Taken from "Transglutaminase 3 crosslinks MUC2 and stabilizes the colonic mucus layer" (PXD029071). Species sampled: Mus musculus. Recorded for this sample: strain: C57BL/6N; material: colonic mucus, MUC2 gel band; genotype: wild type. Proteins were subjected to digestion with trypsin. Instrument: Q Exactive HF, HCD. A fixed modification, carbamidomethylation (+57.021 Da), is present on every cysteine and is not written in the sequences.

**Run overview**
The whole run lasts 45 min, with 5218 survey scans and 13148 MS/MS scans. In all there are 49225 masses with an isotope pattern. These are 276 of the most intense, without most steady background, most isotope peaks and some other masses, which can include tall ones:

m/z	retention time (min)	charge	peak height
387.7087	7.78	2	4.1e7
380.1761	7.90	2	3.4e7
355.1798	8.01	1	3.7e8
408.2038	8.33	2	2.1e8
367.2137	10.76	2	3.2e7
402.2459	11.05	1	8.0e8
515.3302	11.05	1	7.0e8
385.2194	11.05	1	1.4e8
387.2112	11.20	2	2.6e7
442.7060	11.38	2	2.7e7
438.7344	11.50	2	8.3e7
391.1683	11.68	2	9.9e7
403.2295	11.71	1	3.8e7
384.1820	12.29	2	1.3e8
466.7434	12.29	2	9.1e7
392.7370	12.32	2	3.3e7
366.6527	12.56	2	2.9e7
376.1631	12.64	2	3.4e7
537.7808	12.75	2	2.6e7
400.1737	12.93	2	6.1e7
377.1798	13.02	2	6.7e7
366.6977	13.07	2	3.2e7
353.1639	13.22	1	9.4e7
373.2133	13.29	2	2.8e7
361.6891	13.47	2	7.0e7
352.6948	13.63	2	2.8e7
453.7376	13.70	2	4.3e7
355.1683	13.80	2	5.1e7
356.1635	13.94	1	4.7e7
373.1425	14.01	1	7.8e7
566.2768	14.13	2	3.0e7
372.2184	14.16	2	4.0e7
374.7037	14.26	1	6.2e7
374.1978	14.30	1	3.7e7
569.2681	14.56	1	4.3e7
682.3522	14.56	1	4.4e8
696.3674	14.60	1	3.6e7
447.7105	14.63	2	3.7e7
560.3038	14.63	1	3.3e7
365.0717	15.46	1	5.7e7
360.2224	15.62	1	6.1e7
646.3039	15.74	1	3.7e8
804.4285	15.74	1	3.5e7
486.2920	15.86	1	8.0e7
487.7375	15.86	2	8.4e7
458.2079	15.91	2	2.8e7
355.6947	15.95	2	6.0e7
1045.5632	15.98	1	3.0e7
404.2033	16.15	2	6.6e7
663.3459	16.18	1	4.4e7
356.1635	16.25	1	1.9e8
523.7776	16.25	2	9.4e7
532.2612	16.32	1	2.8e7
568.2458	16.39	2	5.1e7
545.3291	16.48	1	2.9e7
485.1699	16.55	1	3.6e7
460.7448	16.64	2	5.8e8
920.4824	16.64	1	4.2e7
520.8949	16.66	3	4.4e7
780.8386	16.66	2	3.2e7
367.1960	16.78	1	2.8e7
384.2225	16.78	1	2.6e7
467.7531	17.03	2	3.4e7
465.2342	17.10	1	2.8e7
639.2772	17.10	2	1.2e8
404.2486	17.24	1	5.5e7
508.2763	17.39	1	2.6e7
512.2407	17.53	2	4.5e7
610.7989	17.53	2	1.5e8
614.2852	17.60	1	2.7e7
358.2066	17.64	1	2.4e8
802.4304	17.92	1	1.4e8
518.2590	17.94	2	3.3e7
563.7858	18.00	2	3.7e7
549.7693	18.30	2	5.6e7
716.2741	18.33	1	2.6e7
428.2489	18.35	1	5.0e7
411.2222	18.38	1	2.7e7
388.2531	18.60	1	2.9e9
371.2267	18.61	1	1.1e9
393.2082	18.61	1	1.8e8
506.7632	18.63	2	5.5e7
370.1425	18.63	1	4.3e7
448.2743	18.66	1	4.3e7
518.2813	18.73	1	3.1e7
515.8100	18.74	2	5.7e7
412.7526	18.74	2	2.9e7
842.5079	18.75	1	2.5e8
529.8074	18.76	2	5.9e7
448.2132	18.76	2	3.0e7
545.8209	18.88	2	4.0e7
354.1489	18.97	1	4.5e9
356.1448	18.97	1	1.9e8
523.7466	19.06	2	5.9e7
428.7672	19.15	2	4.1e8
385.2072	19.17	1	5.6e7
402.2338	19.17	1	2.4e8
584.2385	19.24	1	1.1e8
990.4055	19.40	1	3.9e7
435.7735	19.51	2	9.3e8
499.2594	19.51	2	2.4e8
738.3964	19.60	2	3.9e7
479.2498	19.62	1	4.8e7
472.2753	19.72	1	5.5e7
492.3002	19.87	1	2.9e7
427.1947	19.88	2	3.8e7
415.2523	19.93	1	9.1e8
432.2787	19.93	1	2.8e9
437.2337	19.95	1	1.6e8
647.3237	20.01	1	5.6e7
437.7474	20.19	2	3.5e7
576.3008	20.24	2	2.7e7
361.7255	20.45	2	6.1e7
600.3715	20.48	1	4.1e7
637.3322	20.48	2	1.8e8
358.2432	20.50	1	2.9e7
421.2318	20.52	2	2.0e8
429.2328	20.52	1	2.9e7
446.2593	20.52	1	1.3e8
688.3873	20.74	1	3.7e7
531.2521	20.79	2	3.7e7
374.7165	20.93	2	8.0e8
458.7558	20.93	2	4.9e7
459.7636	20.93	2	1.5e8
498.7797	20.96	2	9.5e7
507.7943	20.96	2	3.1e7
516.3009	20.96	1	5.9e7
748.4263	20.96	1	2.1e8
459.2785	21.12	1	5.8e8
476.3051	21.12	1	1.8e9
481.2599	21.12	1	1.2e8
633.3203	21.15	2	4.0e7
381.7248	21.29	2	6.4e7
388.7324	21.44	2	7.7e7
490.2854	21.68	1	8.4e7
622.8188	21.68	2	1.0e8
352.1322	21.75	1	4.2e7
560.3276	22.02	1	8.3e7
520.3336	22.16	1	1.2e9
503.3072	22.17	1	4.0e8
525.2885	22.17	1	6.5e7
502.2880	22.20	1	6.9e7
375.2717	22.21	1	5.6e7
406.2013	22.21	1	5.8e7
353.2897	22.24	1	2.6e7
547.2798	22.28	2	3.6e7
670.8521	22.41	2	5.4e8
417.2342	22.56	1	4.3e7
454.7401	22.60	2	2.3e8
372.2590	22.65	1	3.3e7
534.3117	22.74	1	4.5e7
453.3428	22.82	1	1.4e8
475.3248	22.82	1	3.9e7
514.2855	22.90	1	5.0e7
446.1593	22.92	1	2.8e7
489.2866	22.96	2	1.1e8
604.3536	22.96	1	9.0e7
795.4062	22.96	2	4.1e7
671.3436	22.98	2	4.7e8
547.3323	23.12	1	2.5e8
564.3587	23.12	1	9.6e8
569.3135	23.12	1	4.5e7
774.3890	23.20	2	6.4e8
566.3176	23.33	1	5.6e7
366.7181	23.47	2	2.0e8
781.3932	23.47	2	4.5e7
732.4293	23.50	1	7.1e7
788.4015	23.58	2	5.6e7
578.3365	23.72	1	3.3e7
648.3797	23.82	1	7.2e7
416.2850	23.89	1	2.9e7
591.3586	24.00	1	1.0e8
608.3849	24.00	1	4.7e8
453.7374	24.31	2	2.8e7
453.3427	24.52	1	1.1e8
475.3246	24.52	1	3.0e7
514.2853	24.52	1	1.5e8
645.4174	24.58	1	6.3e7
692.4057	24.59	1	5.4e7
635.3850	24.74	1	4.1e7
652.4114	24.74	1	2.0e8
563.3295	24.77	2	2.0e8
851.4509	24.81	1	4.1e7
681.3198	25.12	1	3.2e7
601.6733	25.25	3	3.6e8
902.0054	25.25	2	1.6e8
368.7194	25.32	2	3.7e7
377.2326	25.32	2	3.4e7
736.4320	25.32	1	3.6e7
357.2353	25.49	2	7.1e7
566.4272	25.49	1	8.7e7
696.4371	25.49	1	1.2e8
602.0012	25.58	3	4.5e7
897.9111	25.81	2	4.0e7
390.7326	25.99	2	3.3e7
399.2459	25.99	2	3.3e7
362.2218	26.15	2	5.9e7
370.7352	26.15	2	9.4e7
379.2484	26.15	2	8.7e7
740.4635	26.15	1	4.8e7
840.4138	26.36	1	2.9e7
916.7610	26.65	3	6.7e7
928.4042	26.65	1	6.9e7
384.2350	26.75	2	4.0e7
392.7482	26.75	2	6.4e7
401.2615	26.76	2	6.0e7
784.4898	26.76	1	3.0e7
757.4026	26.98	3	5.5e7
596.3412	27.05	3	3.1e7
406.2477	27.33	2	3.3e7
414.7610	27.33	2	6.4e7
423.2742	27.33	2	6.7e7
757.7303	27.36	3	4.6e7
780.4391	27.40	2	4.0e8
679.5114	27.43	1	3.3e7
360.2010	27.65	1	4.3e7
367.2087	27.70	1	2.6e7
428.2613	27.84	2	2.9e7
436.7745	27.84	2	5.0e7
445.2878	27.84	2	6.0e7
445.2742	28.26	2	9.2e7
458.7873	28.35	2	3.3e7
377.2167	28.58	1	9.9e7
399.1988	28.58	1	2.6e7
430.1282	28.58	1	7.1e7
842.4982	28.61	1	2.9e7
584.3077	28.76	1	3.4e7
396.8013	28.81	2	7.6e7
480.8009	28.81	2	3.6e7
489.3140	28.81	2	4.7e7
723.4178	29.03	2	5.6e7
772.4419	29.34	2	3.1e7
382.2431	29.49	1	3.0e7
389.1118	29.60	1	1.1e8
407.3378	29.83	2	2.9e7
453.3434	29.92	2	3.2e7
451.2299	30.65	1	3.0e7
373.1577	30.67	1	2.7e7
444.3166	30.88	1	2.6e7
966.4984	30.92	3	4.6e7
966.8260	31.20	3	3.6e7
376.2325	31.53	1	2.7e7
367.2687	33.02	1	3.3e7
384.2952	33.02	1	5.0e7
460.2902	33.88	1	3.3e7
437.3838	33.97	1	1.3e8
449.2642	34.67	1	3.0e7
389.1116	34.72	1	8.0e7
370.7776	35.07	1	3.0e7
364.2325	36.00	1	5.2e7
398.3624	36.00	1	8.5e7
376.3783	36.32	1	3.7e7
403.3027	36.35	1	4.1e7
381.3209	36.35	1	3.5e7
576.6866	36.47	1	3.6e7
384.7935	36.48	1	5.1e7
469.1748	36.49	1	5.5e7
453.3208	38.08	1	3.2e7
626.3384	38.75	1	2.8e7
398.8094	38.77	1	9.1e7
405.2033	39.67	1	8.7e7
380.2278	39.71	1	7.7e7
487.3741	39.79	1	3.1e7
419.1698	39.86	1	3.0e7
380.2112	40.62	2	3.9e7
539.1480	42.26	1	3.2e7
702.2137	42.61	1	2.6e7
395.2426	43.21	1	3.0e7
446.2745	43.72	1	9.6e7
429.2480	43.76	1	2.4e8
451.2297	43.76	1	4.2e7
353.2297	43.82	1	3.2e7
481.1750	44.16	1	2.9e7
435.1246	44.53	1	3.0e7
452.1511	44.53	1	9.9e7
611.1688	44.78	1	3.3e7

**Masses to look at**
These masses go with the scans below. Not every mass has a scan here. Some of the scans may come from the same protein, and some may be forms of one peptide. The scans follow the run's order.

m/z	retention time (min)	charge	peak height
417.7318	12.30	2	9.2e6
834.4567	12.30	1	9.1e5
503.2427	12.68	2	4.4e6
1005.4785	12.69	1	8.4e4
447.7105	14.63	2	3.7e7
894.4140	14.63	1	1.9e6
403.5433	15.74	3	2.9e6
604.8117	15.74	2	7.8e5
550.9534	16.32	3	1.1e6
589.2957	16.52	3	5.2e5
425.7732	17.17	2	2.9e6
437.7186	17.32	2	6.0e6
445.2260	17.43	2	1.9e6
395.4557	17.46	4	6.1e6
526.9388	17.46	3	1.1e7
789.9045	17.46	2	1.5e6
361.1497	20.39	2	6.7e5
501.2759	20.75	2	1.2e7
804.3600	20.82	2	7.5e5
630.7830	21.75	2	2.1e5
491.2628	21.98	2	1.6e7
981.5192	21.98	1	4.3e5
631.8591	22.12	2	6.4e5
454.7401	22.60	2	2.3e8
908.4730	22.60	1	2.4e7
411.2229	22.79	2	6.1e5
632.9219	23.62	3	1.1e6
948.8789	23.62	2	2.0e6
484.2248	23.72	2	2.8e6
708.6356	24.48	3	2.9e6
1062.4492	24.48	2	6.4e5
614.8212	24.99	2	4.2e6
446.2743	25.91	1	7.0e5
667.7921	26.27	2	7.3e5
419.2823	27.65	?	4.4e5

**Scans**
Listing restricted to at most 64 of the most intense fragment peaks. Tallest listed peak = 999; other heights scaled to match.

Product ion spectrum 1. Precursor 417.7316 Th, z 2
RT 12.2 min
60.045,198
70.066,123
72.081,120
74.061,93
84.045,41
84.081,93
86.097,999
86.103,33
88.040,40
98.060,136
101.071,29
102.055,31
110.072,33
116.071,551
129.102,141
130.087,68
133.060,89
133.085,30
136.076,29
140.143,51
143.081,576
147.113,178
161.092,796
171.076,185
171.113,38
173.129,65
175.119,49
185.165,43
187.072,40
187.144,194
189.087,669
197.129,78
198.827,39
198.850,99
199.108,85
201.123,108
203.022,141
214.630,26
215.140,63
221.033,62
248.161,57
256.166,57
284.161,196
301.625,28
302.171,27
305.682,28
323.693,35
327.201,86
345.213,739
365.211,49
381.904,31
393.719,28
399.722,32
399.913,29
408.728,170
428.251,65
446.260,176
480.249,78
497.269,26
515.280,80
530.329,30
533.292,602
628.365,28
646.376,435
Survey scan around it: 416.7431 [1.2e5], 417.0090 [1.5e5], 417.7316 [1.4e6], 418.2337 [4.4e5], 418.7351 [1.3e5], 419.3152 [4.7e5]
Suggested sequence: STLSTPTK
Confidence: 99%
Fragment assignments: 60.045 (a_1), 70.066 (P immonium), 74.061 (T immonium), 84.081 (K-NH3 immonium), 86.097 (L/I immonium), 129.102 (y_1-H2O), 130.087 (y_1-NH3), 147.113 (y_1), 161.092 (a_2), 171.076 (b_2-H2O), 171.113 (int TP-CO), 173.129 (int LS-CO), 187.144 (int TL-CO), 189.087 (b_2), 197.129 (int TL-H2O), 199.108 (int TP), 201.123 (int LS), 214.630 (y_4-H2O²⁺), 215.140 (int TL), 248.161 (y_2), 284.161 (b_3-H2O), 302.171 (b_3), 323.693 (y_6²⁺), 327.201 (y_3-H2O), 345.213 (y_3), 365.211 (y_7-H2O²⁺), 408.728 (precursor-H2O²⁺), 428.251 (y_4-H2O), 446.260 (y_4), 515.280 (y_5-H2O), 533.292 (y_5), 628.365 (y_6-H2O), 646.376 (y_6)

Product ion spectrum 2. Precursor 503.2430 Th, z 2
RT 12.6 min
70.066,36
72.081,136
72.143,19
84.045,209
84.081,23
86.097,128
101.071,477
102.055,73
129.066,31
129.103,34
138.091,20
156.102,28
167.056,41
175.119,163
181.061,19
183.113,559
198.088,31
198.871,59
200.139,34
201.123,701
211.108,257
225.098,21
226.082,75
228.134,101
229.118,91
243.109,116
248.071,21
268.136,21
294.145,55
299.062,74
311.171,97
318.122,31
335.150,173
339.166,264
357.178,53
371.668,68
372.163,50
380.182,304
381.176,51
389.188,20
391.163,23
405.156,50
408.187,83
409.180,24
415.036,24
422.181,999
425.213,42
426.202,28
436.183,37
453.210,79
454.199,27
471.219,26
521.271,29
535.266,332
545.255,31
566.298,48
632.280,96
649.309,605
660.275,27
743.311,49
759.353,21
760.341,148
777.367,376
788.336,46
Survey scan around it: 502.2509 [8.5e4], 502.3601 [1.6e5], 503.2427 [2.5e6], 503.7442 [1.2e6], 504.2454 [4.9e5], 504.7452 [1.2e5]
Suggested sequence: EVQNISCR
Confidence: 99%
Fragment assignments: 72.081 (V immonium), 84.045 (E-H2O immonium), 86.097 (L/I immonium), 101.071 (Q immonium), 102.055 (a_1), 175.119 (y_1), 200.139 (int VQ-CO), 201.123 (a_2), 211.108 (b_2-H2O), 228.134 (int VQ), 229.118 (b_2), 243.109 (int QN), 248.071 (int SC), 268.136 (y_4²⁺), 318.122 (y_2-NH3), 335.150 (y_2), 339.166 (b_3-H2O), 357.178 (b_3), 380.182 (y_6-H2O²⁺), 389.188 (y_6²⁺), 405.156 (y_3-NH3), 422.181 (y_3), 453.210 (b_4-H2O), 471.219 (b_4), 535.266 (y_4), 566.298 (b_5-H2O), 632.280 (y_5-NH3), 649.309 (y_5), 759.353 (y_6-H2O), 760.341 (y_6-NH3), 777.367 (y_6)

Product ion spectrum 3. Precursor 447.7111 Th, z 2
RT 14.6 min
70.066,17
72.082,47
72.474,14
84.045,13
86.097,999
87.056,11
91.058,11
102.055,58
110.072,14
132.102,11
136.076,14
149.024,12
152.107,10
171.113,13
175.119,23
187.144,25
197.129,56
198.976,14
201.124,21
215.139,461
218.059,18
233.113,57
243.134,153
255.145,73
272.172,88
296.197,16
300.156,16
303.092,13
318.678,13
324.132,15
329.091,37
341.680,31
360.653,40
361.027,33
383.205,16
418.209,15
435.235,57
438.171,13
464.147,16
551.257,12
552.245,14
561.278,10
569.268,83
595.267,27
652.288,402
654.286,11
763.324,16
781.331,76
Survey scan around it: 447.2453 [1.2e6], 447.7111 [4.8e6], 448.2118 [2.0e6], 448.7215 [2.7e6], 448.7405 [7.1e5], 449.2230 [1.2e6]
Suggested sequence: LEGCYPR
Confidence: 99%
Fragment assignments: 70.066 (P immonium), 84.045 (E-H2O immonium), 86.097 (L/I immonium), 102.055 (E immonium), 136.076 (Y immonium), 175.119 (y_1), 215.139 (a_2), 218.059 (int GC), 243.134 (b_2), 255.145 (y_2-NH3), 272.172 (y_2), 300.156 (b_3), 418.209 (y_3-NH3), 435.235 (y_3), 595.267 (y_4), 652.288 (y_5), 763.324 (y_6-H2O), 781.331 (y_6)

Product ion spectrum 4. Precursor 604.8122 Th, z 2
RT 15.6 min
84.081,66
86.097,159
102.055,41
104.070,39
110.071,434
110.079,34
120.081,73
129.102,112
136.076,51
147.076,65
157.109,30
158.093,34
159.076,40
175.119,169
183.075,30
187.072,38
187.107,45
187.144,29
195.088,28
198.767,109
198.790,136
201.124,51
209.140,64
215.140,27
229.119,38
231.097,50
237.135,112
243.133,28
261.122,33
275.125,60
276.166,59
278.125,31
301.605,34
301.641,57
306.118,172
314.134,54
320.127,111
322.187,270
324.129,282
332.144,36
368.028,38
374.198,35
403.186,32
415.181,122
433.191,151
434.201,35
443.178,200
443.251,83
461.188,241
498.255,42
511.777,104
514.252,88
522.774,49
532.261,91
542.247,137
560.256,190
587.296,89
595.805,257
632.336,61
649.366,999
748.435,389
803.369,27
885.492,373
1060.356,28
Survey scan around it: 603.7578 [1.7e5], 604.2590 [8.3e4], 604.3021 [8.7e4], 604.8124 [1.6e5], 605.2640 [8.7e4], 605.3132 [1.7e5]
Suggested sequence: EGHHVPYITR
Confidence: 99%
Fragment assignments: 86.097 (L/I immonium), 102.055 (a_1), 110.071 (H immonium), 136.076 (Y immonium), 157.109 (y_1-H2O), 158.093 (y_1-NH3), 159.076 (a_2), 175.119 (y_1), 187.072 (b_2), 187.144 (int IT-CO), 195.088 (int GH), 209.140 (int HV-CO), 215.140 (int IT), 237.135 (int HV), 261.122 (int PY), 275.125 (int HH), 276.166 (y_2), 306.118 (b_3-H2O), 324.129 (b_3), 332.144 (int GHH), 433.191 (a_4), 443.178 (b_4-H2O), 443.251 (y_7²⁺), 461.188 (b_4), 511.777 (y_8²⁺), 532.261 (a_5), 542.247 (b_5-H2O), 560.256 (b_5), 595.805 (precursor-H2O²⁺), 632.336 (y_5-NH3), 649.366 (y_5), 748.435 (y_6), 885.492 (y_7)

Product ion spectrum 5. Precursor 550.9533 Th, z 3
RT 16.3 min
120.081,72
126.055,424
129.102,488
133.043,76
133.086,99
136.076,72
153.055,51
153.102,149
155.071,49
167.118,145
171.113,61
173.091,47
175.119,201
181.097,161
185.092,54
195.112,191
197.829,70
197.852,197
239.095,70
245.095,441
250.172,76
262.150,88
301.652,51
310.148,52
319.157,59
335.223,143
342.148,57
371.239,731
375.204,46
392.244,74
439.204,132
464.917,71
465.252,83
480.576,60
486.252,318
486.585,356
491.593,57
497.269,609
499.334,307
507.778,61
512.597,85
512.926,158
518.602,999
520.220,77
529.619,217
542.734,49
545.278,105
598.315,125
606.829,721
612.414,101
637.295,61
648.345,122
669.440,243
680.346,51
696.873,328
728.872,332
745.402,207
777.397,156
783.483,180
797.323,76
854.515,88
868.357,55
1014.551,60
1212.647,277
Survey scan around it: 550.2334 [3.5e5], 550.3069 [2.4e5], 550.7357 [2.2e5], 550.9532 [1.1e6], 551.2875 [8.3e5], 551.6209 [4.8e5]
Suggested sequence: PPPM[+15.9949]PTCANGLKPVR
Confidence: 99%
Fragment assignments: 133.043 (C(cam) immonium), 167.118 (a_2), 171.113 (int GL), 175.119 (y_1), 195.112 (b_2), 245.095 (int PM[+15.9949]), 250.172 (y_4²⁺), 335.223 (y_6²⁺), 342.148 (int PPM[+15.9949]), 371.239 (y_3), 375.204 (b_4-CH4SO), 392.244 (y_7²⁺), 439.204 (b_4), 486.252 (y_13³⁺), 486.585 (y_13³⁺ M+1), 499.334 (y_4), 507.778 (y_9²⁺), 518.602 (y_14³⁺), 529.619 (precursor-CH4SO³⁺), 545.278 (precursor-NH3³⁺), 598.315 (y_11-NH3²⁺), 606.829 (y_11²⁺), 612.414 (y_5), 637.295 (b_6), 648.345 (y_12-CH4SO²⁺), 669.440 (y_6), 680.346 (y_12²⁺), 696.873 (y_13-CH4SO²⁺), 728.872 (y_13²⁺), 745.402 (y_14-CH4SO²⁺), 777.397 (y_14²⁺), 783.483 (y_7), 797.323 (b_7), 854.515 (y_8), 1014.551 (y_9), 1212.647 (y_11)

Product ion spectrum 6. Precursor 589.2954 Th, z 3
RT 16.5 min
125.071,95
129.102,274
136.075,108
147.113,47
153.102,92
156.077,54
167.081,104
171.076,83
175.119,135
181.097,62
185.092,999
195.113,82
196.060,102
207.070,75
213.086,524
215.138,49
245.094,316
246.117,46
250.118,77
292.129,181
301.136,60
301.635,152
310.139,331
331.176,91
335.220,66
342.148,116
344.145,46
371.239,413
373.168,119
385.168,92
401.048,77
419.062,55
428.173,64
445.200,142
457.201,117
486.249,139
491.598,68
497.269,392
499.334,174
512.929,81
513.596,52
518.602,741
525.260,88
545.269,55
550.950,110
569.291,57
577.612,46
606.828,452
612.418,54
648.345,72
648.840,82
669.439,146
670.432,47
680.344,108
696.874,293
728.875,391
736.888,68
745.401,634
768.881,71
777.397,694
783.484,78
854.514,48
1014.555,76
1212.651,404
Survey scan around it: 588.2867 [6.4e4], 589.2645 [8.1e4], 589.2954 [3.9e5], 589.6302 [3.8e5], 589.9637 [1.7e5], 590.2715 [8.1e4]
Relative to scan 5, the neutral mass is about 115.03 Da heavier. Shared peaks include that scan's y_9, y_11, y_11²⁺, y_12²⁺, y_13²⁺, y_13³⁺, y_14²⁺ and y_14³⁺. Shifted by that mass: scan 5's b_2 to 310.139 (b_3 here).
Suggested sequence: DPPPM[+15.9949]PTCANGLKPVR
Confidence: 99%
Fragment assignments: 175.119 (y_1), 185.092 (a_2), 195.113 (int PP), 213.086 (b_2), 245.094 (int PM[+15.9949]), 292.129 (b_3-H2O), 310.139 (b_3), 335.220 (y_6²⁺), 342.148 (int PPM[+15.9949]), 371.239 (y_3), 486.249 (y_13³⁺), 499.334 (y_4), 518.602 (y_14³⁺), 550.950 (y_15³⁺), 606.828 (y_11²⁺), 612.418 (y_5), 648.345 (y_12-CH4SO²⁺), 669.439 (y_6), 680.344 (y_12²⁺), 696.874 (y_13-CH4SO²⁺), 728.875 (y_13²⁺), 745.401 (y_14-CH4SO²⁺), 768.881 (y_14-NH3²⁺), 777.397 (y_14²⁺), 783.484 (y_7), 854.514 (y_8), 1014.555 (y_9), 1212.651 (y_11)

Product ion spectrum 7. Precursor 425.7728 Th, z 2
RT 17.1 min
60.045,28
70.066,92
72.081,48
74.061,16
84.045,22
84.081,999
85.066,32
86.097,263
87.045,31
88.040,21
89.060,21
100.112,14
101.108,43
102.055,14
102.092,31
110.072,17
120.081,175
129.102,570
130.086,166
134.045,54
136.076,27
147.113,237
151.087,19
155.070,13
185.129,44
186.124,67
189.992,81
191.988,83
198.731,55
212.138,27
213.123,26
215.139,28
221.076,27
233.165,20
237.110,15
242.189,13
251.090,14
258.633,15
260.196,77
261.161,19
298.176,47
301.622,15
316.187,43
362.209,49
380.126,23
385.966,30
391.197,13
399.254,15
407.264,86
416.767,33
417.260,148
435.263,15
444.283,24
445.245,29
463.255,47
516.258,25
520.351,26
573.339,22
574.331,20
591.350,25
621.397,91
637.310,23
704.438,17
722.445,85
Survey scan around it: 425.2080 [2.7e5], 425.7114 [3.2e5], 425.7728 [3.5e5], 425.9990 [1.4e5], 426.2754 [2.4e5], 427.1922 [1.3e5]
Suggested sequence: KTTIFIK
Confidence: 99%
Fragment assignments: 74.061 (T immonium), 84.081 (K-NH3 immonium), 86.097 (L/I immonium), 101.108 (a_1), 120.081 (F immonium), 129.102 (y_1-H2O), 130.086 (y_1-NH3), 147.113 (y_1), 212.138 (b_2-H2O), 213.123 (b_2-NH3), 242.189 (y_2-H2O), 260.196 (y_2), 298.176 (int TTI-H2O), 316.187 (int TTI), 362.209 (int TIF), 407.264 (y_3), 416.767 (precursor-H2O²⁺), 417.260 (precursor-NH3²⁺), 444.283 (b_4), 463.255 (int TTIF), 520.351 (y_4), 573.339 (b_5-H2O), 574.331 (b_5-NH3), 591.350 (b_5), 621.397 (y_5), 704.438 (b_6), 722.445 (y_6)

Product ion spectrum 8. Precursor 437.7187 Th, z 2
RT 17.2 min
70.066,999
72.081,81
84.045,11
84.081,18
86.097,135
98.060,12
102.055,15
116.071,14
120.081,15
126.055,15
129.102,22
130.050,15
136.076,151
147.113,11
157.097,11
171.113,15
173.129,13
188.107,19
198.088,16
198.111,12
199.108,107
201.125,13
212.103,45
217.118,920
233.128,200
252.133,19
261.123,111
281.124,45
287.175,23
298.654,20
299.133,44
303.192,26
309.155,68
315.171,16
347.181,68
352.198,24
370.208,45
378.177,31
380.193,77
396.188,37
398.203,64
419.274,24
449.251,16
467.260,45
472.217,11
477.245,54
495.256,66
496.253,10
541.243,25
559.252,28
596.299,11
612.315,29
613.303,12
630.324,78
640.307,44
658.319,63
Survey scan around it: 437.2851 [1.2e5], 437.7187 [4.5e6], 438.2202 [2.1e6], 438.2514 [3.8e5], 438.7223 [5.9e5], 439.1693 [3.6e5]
Suggested sequence: YPPGGSVPT
Confidence: 95%
Fragment assignments: 70.066 (P immonium), 72.081 (V immonium), 102.055 (y_1-H2O), 136.076 (Y immonium), 199.108 (y_2-H2O), 212.103 (int PGG), 217.118 (y_2), 233.128 (a_2), 252.133 (int PPG), 261.123 (b_2), 299.133 (int PGGS), 309.155 (int PPGG), 396.188 (int PPGGS), 398.203 (int PGGSV), 472.217 (b_5), 495.256 (int PPGGSV), 541.243 (b_6-H2O), 559.252 (b_6), 596.299 (y_7-H2O), 630.324 (a_7), 640.307 (b_7-H2O), 658.319 (b_7)

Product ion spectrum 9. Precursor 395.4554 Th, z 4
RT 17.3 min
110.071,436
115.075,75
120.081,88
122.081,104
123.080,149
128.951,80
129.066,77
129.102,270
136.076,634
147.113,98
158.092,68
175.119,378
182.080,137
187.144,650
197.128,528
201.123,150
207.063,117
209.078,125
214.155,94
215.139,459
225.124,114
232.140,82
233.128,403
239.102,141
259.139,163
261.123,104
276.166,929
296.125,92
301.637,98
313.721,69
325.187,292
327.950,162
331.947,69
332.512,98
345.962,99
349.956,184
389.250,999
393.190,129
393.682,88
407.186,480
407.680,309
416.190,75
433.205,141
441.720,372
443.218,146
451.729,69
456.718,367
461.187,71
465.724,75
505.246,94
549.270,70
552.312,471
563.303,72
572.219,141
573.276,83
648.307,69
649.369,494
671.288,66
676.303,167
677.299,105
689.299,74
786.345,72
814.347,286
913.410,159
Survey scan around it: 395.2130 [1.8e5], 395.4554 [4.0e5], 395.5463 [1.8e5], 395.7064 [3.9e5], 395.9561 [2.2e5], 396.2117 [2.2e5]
Against scan 4, this peptide measures about 370.18 Da heavier. The peaks in common include scan 4's y_1, y_2 and y_5.
Suggested sequence: QLEEGHHVPYITR
Confidence: 99%
Fragment assignments: 110.071 (H immonium), 136.076 (Y immonium), 158.092 (y_1-NH3), 175.119 (y_1), 187.144 (int IT-CO), 197.128 (int VP), 214.155 (a_2), 215.139 (int IT), 225.124 (b_2-NH3), 233.128 (int PY-CO), 259.139 (y_2-NH3), 261.123 (int PY), 276.166 (y_2), 325.187 (y_5²⁺), 389.250 (y_3), 407.186 (b_7-H2O²⁺), 407.680 (b_7-NH3²⁺), 416.190 (b_7²⁺), 456.718 (b_8-H2O²⁺), 461.187 (int EGHH), 465.724 (b_8²⁺), 505.246 (b_9-H2O²⁺), 552.312 (y_4), 649.369 (y_5), 676.303 (b_6-H2O), 814.347 (b_7-NH3), 913.410 (b_8-NH3)

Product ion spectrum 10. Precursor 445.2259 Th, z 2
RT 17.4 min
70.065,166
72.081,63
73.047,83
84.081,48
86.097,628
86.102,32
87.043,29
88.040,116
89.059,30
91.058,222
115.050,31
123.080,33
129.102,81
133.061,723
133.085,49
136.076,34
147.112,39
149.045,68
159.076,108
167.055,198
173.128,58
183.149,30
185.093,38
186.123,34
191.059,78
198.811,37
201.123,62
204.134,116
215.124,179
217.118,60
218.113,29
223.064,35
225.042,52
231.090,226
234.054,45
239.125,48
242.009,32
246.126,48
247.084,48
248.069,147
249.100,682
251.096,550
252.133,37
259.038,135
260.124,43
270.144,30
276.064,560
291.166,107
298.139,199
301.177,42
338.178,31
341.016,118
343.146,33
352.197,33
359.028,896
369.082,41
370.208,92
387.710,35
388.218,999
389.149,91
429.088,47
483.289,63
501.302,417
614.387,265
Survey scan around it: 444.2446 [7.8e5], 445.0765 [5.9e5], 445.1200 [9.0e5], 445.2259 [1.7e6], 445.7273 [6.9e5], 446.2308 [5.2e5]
Suggested sequence: DCILPSGK
Confidence: 99%
Fragment assignments: 70.065 (P immonium), 84.081 (K-NH3 immonium), 86.097 (L/I immonium), 88.040 (a_1), 129.102 (y_1-H2O), 147.112 (y_1), 186.123 (y_2-H2O), 204.134 (y_2), 248.069 (a_2), 276.064 (b_2), 291.166 (y_3), 370.208 (y_4-H2O), 387.710 (y_7²⁺), 388.218 (y_4), 389.149 (b_3), 483.289 (y_5-H2O), 501.302 (y_5), 614.387 (y_6)

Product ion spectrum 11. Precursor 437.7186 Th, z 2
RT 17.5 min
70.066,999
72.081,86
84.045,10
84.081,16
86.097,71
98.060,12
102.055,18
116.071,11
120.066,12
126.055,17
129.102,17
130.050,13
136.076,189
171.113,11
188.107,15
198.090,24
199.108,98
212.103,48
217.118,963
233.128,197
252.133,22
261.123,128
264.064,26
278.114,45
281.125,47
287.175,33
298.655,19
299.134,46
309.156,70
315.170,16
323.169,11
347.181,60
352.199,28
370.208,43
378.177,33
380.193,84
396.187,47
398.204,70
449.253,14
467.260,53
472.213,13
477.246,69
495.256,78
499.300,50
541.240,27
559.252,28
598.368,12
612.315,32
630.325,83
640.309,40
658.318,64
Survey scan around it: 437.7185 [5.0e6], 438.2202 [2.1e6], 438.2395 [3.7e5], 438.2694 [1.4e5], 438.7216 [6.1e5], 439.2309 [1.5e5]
The same precursor as scan 8 and at about the same time. Recurring here: that scan's b_2, b_5, b_6, b_7 and y_2.
Suggested sequence: YPPGGSVPT
Confidence: 98%
Fragment assignments: 70.066 (P immonium), 72.081 (V immonium), 102.055 (y_1-H2O), 120.066 (y_1), 136.076 (Y immonium), 199.108 (y_2-H2O), 212.103 (int PGG), 217.118 (y_2), 233.128 (a_2), 252.133 (int PPG), 261.123 (b_2), 299.134 (int PGGS), 309.156 (int PPGG), 396.187 (int PPGGS), 398.204 (int PGGSV), 472.213 (b_5), 495.256 (int PPGGSV), 541.240 (b_6-H2O), 559.252 (b_6), 630.325 (a_7), 640.309 (b_7-H2O), 658.318 (b_7)

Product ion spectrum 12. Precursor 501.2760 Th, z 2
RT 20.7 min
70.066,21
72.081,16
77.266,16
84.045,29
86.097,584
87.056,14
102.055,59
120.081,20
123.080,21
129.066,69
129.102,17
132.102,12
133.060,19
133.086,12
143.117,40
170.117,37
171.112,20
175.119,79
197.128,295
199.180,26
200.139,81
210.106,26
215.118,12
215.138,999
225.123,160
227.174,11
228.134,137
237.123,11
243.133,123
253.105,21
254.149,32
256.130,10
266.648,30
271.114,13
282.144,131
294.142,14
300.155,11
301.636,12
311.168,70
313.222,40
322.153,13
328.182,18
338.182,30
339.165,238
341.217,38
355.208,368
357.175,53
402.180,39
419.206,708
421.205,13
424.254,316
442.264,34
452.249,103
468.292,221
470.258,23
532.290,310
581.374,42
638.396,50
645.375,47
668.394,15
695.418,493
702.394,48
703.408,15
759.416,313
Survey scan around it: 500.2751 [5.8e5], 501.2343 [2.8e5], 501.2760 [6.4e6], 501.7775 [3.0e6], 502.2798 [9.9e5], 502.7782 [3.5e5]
Suggested sequence: EIGGIIPM[+15.9949]R
Confidence: 99%
Fragment assignments: 70.066 (P immonium), 84.045 (E-H2O immonium), 86.097 (L/I immonium), 102.055 (a_1), 143.117 (int IG-CO), 171.112 (int IG), 175.119 (y_1), 199.180 (int II-CO), 215.138 (a_2), 225.123 (b_2-H2O), 227.174 (int II), 228.134 (int IGG), 243.133 (b_2), 266.648 (y_4²⁺), 282.144 (b_3-H2O), 300.155 (b_3), 322.153 (y_2), 339.165 (b_4-H2O), 341.217 (int IGGI), 355.208 (y_3-CH4SO), 357.175 (b_4), 402.180 (y_3-NH3), 419.206 (y_3), 442.264 (a_5), 452.249 (b_5-H2O), 468.292 (y_4-CH4SO), 470.258 (b_5), 532.290 (y_4), 581.374 (y_5-CH4SO), 638.396 (y_6-CH4SO), 645.375 (y_5), 695.418 (y_7-CH4SO), 702.394 (y_6), 759.416 (y_7)

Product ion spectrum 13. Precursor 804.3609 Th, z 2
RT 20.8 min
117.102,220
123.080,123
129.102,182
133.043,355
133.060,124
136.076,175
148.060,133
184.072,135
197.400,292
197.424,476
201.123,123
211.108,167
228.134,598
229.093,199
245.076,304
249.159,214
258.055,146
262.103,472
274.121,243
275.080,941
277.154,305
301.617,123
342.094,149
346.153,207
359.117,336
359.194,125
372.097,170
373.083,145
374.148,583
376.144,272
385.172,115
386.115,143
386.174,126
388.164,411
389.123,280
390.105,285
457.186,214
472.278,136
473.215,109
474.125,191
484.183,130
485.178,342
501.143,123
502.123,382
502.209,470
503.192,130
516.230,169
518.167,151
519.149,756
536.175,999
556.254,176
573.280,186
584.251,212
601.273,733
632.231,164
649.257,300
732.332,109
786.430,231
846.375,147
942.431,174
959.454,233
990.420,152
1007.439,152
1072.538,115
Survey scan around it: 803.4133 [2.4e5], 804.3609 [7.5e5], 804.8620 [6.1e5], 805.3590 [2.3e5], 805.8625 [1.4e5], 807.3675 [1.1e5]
Suggested sequence: VQCNVSTGLICNNE
Confidence: 99%
Fragment assignments: 133.043 (C(cam) immonium), 148.060 (y_1), 211.108 (b_2-NH3), 228.134 (b_2), 229.093 (int NN), 245.076 (y_2-NH3), 262.103 (y_2), 274.121 (int IC), 275.080 (int CN), 359.117 (y_3-NH3), 359.194 (int STGL), 374.148 (int CNV), 376.144 (y_3), 388.164 (b_3), 389.123 (int CNN), 485.178 (b_4-NH3), 502.209 (b_4), 518.167 (y_4-H2O), 519.149 (y_4-NH3), 536.175 (y_4), 573.280 (a_5), 584.251 (b_5-NH3), 601.273 (b_5), 632.231 (y_5-NH3), 649.257 (y_5), 846.375 (b_8), 942.431 (b_9-NH3), 959.454 (b_9), 990.420 (y_9-NH3), 1007.439 (y_9), 1072.538 (b_10)

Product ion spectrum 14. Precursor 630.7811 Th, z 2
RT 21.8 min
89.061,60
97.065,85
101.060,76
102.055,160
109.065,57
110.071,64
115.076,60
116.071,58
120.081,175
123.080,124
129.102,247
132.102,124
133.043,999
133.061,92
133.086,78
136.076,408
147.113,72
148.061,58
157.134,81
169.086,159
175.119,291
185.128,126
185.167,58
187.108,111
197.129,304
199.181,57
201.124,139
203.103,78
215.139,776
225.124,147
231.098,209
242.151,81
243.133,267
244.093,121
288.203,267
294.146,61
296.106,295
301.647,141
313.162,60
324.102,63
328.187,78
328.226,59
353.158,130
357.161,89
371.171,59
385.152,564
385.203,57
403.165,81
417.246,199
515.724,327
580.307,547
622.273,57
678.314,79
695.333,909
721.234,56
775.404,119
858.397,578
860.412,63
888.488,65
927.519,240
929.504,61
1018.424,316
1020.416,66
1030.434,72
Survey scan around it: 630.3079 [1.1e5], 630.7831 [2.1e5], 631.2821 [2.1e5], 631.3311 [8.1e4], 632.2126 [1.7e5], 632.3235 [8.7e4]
Suggested sequence: ELCYDYEIR
Confidence: 99%
Fragment assignments: 102.055 (a_1), 133.043 (C(cam) immonium), 136.076 (Y immonium), 175.119 (y_1), 215.139 (a_2), 225.124 (b_2-H2O), 243.133 (b_2), 288.203 (y_2), 296.106 (int CY-CO), 324.102 (int CY), 385.152 (b_3-H2O), 403.165 (b_3), 417.246 (y_3), 580.307 (y_4), 622.273 (precursor-NH3²⁺), 678.314 (y_5-NH3), 695.333 (y_5), 858.397 (y_6), 1018.424 (y_7)

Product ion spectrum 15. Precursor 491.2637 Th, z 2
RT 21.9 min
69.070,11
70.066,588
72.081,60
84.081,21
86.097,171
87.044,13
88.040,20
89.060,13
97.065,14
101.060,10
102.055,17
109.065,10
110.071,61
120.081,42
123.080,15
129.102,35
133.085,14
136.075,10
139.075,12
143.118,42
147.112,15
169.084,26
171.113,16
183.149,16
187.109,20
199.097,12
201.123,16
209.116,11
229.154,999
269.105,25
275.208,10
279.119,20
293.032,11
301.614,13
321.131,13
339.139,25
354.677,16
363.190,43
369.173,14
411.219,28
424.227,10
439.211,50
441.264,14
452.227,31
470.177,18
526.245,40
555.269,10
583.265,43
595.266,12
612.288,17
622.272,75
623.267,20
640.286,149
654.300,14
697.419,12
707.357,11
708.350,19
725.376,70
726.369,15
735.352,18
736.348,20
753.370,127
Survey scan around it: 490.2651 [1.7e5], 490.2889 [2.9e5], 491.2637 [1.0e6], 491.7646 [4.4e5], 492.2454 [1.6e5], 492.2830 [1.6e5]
Suggested sequence: AVMHSNIPL
Confidence: 95%
Fragment assignments: 70.066 (P immonium), 72.081 (V immonium), 86.097 (L/I immonium), 110.071 (H immonium), 143.118 (a_2), 171.113 (b_2), 229.154 (y_2), 269.105 (int MH), 321.131 (int HSN-H2O), 339.139 (int HSN), 411.219 (a_4), 439.211 (b_4), 452.227 (int HSNI), 526.245 (b_5), 612.288 (a_6), 622.272 (b_6-H2O), 640.286 (b_6), 725.376 (a_7), 736.348 (b_7-NH3), 753.370 (b_7)

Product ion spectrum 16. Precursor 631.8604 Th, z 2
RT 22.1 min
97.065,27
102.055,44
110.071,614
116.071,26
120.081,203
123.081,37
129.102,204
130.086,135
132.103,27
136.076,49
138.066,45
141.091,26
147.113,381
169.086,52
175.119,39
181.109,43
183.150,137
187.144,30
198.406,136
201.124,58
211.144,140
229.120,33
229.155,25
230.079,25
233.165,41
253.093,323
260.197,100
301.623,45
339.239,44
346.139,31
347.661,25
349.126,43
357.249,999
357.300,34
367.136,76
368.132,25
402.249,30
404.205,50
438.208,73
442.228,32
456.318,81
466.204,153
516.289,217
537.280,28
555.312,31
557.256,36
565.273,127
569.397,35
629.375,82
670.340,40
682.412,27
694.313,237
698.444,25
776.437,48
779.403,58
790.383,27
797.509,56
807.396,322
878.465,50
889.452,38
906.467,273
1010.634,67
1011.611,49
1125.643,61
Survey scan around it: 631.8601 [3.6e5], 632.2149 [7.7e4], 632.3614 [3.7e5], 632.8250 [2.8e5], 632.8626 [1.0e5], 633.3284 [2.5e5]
Suggested sequence: HDNVVEIVPLK
Confidence: 99%
Fragment assignments: 102.055 (E immonium), 110.071 (H immonium), 129.102 (y_1-H2O), 130.086 (y_1-NH3), 147.113 (y_1), 183.150 (int PL-CO), 201.124 (int VE-CO), 211.144 (int PL), 229.120 (int VE), 230.079 (int DN), 253.093 (b_2), 260.197 (y_2), 339.239 (y_3-H2O), 347.661 (b_6²⁺), 349.126 (b_3-H2O), 357.249 (y_3), 367.136 (b_3), 404.205 (b_7²⁺), 438.208 (a_4), 442.228 (int NVVE), 456.318 (y_4), 466.204 (b_4), 537.280 (a_5), 565.273 (b_5), 569.397 (y_5), 694.313 (b_6), 698.444 (y_6), 779.403 (a_7), 790.383 (b_7-NH3), 797.509 (y_7), 807.396 (b_7), 889.452 (b_8-NH3), 906.467 (b_8), 1010.634 (y_9), 1125.643 (y_10)

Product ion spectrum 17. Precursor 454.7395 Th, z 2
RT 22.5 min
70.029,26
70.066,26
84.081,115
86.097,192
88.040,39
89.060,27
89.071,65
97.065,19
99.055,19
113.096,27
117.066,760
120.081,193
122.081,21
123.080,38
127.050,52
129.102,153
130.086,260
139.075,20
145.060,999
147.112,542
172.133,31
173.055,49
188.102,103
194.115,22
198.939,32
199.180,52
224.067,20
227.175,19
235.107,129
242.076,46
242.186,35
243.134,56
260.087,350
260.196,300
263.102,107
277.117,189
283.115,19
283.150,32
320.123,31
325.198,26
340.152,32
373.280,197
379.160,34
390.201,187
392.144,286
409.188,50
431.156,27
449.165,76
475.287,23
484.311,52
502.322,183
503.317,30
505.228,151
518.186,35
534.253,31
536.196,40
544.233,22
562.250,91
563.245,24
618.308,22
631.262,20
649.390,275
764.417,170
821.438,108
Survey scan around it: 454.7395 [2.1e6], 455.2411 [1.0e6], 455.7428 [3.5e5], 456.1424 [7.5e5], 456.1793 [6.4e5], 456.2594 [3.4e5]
Suggested sequence: SGDFELIK
Confidence: 99%
Fragment assignments: 84.081 (K-NH3 immonium), 86.097 (L/I immonium), 88.040 (D immonium), 117.066 (a_2), 120.081 (F immonium), 127.050 (b_2-H2O), 129.102 (y_1-H2O), 130.086 (y_1-NH3), 145.060 (b_2), 147.112 (y_1), 173.055 (int GD), 199.180 (int LI-CO), 227.175 (int LI), 235.107 (int DF-CO), 242.076 (b_3-H2O), 242.186 (y_2-H2O), 243.134 (int EL), 260.087 (b_3), 260.196 (y_2), 263.102 (int DF), 277.117 (int FE), 320.123 (int GDF), 325.198 (y_5²⁺), 373.280 (y_3), 390.201 (int FEL), 392.144 (int DFE), 449.165 (int GDFE), 484.311 (y_4-H2O), 502.322 (y_4), 505.228 (int DFEL), 518.186 (b_5-H2O), 536.196 (b_5), 649.390 (y_5), 764.417 (y_6), 821.438 (y_7)

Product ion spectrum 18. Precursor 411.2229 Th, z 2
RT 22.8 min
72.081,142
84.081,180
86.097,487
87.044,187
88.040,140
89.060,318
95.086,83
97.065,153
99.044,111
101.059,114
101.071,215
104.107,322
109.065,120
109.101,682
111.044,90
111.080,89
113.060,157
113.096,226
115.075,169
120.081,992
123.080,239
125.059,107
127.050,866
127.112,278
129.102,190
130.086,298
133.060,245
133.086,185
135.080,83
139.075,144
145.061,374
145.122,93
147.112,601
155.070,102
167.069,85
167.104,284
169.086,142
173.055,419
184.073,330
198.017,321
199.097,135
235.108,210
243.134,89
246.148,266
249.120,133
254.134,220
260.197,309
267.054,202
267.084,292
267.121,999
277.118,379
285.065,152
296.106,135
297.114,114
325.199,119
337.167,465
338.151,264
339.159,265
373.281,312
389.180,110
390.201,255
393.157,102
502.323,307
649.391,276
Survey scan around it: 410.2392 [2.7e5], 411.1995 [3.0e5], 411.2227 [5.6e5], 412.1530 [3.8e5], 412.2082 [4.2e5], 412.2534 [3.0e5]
Relative to scan 17, this peptide measures about 87.03 Da lighter. Shared peaks include that scan's y_1, y_2, y_3, y_4, y_5 and y_5²⁺. Shifted by that mass: that scan's b_3 to 173.055 (b_2 here).
Suggested sequence: GDFELIK
Confidence: 99%
Fragment assignments: 84.081 (K-NH3 immonium), 86.097 (L/I immonium), 88.040 (D immonium), 120.081 (F immonium), 129.102 (y_1-H2O), 130.086 (y_1-NH3), 145.061 (a_2), 147.112 (y_1), 173.055 (b_2), 260.197 (y_2), 325.199 (y_5²⁺), 373.281 (y_3), 390.201 (int FEL), 502.323 (y_4), 649.391 (y_5)

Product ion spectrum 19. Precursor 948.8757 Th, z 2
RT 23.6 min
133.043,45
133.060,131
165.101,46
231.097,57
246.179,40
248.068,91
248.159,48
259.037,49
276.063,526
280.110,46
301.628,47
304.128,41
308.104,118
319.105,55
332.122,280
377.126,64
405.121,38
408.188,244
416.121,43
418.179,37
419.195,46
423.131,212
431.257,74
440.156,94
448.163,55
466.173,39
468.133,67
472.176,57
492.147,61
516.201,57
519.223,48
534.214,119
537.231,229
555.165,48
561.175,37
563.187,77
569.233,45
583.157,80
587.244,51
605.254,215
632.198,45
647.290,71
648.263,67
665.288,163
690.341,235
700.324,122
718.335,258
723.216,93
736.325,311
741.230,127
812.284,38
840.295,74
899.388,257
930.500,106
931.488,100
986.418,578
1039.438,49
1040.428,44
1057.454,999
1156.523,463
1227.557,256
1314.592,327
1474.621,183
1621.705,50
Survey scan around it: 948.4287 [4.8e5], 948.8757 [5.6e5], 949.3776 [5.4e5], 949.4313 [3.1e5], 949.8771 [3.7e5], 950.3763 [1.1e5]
Suggested sequence: DCFCSAVASYAQECTK
Confidence: 90%
Fragment assignments: 133.043 (C(cam) immonium), 248.068 (a_2), 248.159 (y_2), 276.063 (b_2), 280.110 (int CF-CO), 308.104 (int CF), 319.105 (int CSA), 405.121 (b_3-H2O), 408.188 (y_3), 423.131 (b_3), 466.173 (int FCSA), 468.133 (int CFC), 519.223 (y_4-H2O), 537.231 (y_4), 555.165 (a_4), 583.157 (b_4), 648.263 (y_5-NH3), 665.288 (y_5), 723.216 (b_6-H2O), 736.325 (y_6), 741.230 (b_6), 840.295 (b_7), 899.388 (y_7), 986.418 (y_8), 1039.438 (y_9-H2O), 1040.428 (y_9-NH3), 1057.454 (y_9), 1156.523 (y_10), 1227.557 (y_11), 1314.592 (y_12), 1474.621 (y_13)

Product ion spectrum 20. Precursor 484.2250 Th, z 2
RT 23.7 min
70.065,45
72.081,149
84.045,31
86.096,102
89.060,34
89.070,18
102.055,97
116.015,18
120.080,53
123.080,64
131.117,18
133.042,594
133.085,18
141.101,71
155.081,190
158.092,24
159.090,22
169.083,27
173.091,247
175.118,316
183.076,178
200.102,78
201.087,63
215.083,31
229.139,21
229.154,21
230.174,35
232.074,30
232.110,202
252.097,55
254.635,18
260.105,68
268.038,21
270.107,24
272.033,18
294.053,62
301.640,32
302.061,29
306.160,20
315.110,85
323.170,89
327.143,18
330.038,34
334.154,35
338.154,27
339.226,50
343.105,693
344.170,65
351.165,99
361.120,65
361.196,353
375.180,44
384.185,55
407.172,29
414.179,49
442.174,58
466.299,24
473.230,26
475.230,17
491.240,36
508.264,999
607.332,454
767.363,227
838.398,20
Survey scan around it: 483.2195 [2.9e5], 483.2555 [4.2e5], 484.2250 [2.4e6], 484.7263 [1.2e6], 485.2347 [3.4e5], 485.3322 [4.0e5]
Suggested sequence: EACVFWR
Confidence: 99%
Fragment assignments: 72.081 (V immonium), 84.045 (E-H2O immonium), 102.055 (a_1), 120.080 (F immonium), 133.042 (C(cam) immonium), 158.092 (y_1-NH3), 159.090 (W immonium), 173.091 (a_2), 175.118 (y_1), 183.076 (b_2-H2O), 201.087 (b_2), 232.074 (int AC), 232.110 (int CV-CO), 260.105 (int CV), 306.160 (int FW-CO), 334.154 (int FW), 343.105 (b_3-H2O), 344.170 (y_2-NH3), 361.120 (b_3), 361.196 (y_2), 384.185 (y_5²⁺), 407.172 (int CVF), 442.174 (b_4-H2O), 491.240 (y_3-NH3), 508.264 (y_3), 607.332 (y_4), 767.363 (y_5), 838.398 (y_6)

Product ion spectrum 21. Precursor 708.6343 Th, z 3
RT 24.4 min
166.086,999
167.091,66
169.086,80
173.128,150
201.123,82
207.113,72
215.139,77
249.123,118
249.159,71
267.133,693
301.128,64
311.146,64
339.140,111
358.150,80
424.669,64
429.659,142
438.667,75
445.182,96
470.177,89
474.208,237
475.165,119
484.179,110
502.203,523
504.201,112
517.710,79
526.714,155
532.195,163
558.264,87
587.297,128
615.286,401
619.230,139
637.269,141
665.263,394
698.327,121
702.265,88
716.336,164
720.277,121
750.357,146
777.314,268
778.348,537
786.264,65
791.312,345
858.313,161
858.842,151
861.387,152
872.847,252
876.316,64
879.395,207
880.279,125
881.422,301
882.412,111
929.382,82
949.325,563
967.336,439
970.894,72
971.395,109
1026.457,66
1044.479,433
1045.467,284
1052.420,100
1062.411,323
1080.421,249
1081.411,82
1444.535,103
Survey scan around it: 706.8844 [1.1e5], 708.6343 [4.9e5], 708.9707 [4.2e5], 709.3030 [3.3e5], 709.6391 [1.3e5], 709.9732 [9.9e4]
Suggested sequence: YACHSTCSIYGSGHYITF
Confidence: 99%
Fragment assignments: 166.086 (y_1), 167.091 (y_1 M+1), 173.128 (int SI-CO), 201.123 (int SI), 207.113 (a_2), 215.139 (int IT), 249.123 (y_2-H2O), 267.133 (y_2), 301.128 (int HY), 339.140 (int GSGH), 358.150 (int GHY), 445.182 (int SGHY), 475.165 (b_8-H2O²⁺), 484.179 (b_8²⁺), 504.201 (a_4), 532.195 (b_4), 619.230 (b_5), 702.265 (b_6-H2O), 720.277 (b_6), 791.312 (b_14²⁺), 872.847 (b_15²⁺), 881.422 (y_8), 929.382 (b_16²⁺), 949.325 (b_8-H2O), 967.336 (b_8), 970.894 (b_17-H2O²⁺), 971.395 (b_17-H2O²⁺ M+1), 1026.457 (y_9-H2O), 1044.479 (y_9), 1052.420 (a_9), 1062.411 (b_9-H2O), 1080.421 (b_9), 1444.535 (b_13)

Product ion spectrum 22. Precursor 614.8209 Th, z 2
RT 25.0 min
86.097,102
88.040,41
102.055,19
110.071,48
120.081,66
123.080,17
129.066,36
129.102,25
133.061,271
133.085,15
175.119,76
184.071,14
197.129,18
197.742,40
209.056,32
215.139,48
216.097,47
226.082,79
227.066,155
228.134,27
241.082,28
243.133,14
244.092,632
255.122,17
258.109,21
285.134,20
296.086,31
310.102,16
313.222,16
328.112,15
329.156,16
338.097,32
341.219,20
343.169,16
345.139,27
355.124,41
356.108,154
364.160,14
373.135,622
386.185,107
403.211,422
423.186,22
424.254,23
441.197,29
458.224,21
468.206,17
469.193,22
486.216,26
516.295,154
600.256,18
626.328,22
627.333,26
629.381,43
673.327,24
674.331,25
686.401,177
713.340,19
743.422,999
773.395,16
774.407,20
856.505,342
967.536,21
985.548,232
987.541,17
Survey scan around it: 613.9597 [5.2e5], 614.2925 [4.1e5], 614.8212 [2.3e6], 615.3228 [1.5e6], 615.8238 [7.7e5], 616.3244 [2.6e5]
Suggested sequence: DQEIGGIIPMR
Confidence: 99%
Fragment assignments: 86.097 (L/I immonium), 88.040 (a_1), 102.055 (E immonium), 175.119 (y_1), 215.139 (int EI-CO), 216.097 (a_2), 226.082 (b_2-H2O), 227.066 (b_2-NH3), 228.134 (int IGG), 243.133 (int EI), 244.092 (b_2), 258.109 (int QE), 341.219 (int IGGI), 345.139 (a_3), 355.124 (b_3-H2O), 356.108 (b_3-NH3), 373.135 (b_3), 386.185 (y_3-NH3), 403.211 (y_3), 458.224 (a_4), 468.206 (b_4-H2O), 469.193 (b_4-NH3), 486.216 (b_4), 516.295 (y_4), 600.256 (b_6), 629.381 (y_5), 686.401 (y_6), 713.340 (b_7), 743.422 (y_7), 856.505 (y_8), 967.536 (y_9-H2O), 985.548 (y_9)

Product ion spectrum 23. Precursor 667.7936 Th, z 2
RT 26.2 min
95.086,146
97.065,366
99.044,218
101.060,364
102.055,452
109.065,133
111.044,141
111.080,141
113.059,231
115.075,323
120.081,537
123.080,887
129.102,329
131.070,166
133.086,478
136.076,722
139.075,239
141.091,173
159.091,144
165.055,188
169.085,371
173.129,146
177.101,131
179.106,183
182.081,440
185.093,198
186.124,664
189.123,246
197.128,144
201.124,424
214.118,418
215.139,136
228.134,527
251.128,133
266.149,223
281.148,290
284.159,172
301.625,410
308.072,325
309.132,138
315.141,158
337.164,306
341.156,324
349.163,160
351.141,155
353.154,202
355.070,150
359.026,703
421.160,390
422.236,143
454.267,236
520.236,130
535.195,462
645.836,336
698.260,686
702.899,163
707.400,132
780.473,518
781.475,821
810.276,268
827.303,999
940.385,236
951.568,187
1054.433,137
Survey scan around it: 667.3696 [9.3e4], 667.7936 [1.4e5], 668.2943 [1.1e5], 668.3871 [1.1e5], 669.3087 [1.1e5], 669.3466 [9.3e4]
Suggested sequence: M[+15.9949]CLNYEINVY
Confidence: 99%
Fragment assignments: 102.055 (E immonium), 136.076 (Y immonium), 182.081 (y_1), 281.148 (y_2), 308.072 (b_2), 421.160 (b_3), 520.236 (int LNYE), 535.195 (b_4), 698.260 (b_5), 810.276 (b_6-NH3), 827.303 (b_6), 940.385 (b_7), 1054.433 (b_8)

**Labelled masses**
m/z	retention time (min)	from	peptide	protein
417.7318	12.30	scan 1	STLSTPTK	Muc2 (or a close relative)
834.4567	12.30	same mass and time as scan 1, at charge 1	STLSTPTK	Muc2 (or a close relative)
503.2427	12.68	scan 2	EVQNISCR	Muc2
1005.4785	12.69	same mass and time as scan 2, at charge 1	EVQNISCR	Muc2
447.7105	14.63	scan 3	LEGCYPR	Muc2
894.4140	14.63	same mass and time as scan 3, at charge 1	LEGCYPR	Muc2
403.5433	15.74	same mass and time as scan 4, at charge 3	EGHHVPYITR	Muc2
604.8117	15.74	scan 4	EGHHVPYITR	Muc2
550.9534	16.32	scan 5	PPPM[+15.9949]PTCANGLKPVR	Muc2
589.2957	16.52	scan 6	DPPPM[+15.9949]PTCANGLKPVR	Muc2
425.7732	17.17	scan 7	KTTIFIK	Muc2
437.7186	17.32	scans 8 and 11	YPPGGSVPT	Muc2
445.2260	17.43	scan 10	DCILPSGK	Muc2
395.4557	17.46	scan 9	QLEEGHHVPYITR	Muc2
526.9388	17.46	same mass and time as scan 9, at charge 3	QLEEGHHVPYITR	Muc2
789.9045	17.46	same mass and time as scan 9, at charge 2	QLEEGHHVPYITR	Muc2
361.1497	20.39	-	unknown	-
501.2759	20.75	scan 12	EIGGIIPM[+15.9949]R	Muc2
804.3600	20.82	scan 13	VQCNVSTGLICNNE	Muc2
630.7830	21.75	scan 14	ELCYDYEIR	Muc2
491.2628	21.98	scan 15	AVMHSNIPL	Muc2
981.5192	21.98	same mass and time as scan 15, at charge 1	AVMHSNIPL	Muc2
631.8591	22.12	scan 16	HDNVVEIVPLK	Muc2
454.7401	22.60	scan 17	SGDFELIK	Muc2
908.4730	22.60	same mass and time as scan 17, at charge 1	SGDFELIK	Muc2
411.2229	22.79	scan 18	GDFELIK	Muc2
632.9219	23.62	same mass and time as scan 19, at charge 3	DCFCSAVASYAQECTK	Muc2
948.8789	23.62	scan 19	DCFCSAVASYAQECTK	Muc2
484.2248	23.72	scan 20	EACVFWR	Muc2
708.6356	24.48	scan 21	YACHSTCSIYGSGHYITF	Muc2
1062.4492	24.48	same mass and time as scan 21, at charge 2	YACHSTCSIYGSGHYITF	Muc2
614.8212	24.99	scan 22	DQEIGGIIPMR	Muc2
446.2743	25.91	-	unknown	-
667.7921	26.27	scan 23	M[+15.9949]CLNYEINVY	Muc2
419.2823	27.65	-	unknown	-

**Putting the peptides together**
- Scans 1, 2, 3, 4, 5, 6, 7, 8, 9, 10, 11, 12, 13, 14, 15, 16, 17, 18, 19, 20, 21, 22 and 23: 22 peptides of Mucin-2 (Muc2, Q80Z19). These scans cover residues 853-870, 938-950, 971-977, 1087-1102, 1104-1110, 1158-1164, 1194-1202, 1349-1362, 1371-1379, 2892-2899, 2907-2923, 2944-2964, 3800-3807, 3838-3848, 3850-3865 and 4033-4040 of its 4576 residues. 1 of the peptides could also come from a close relative.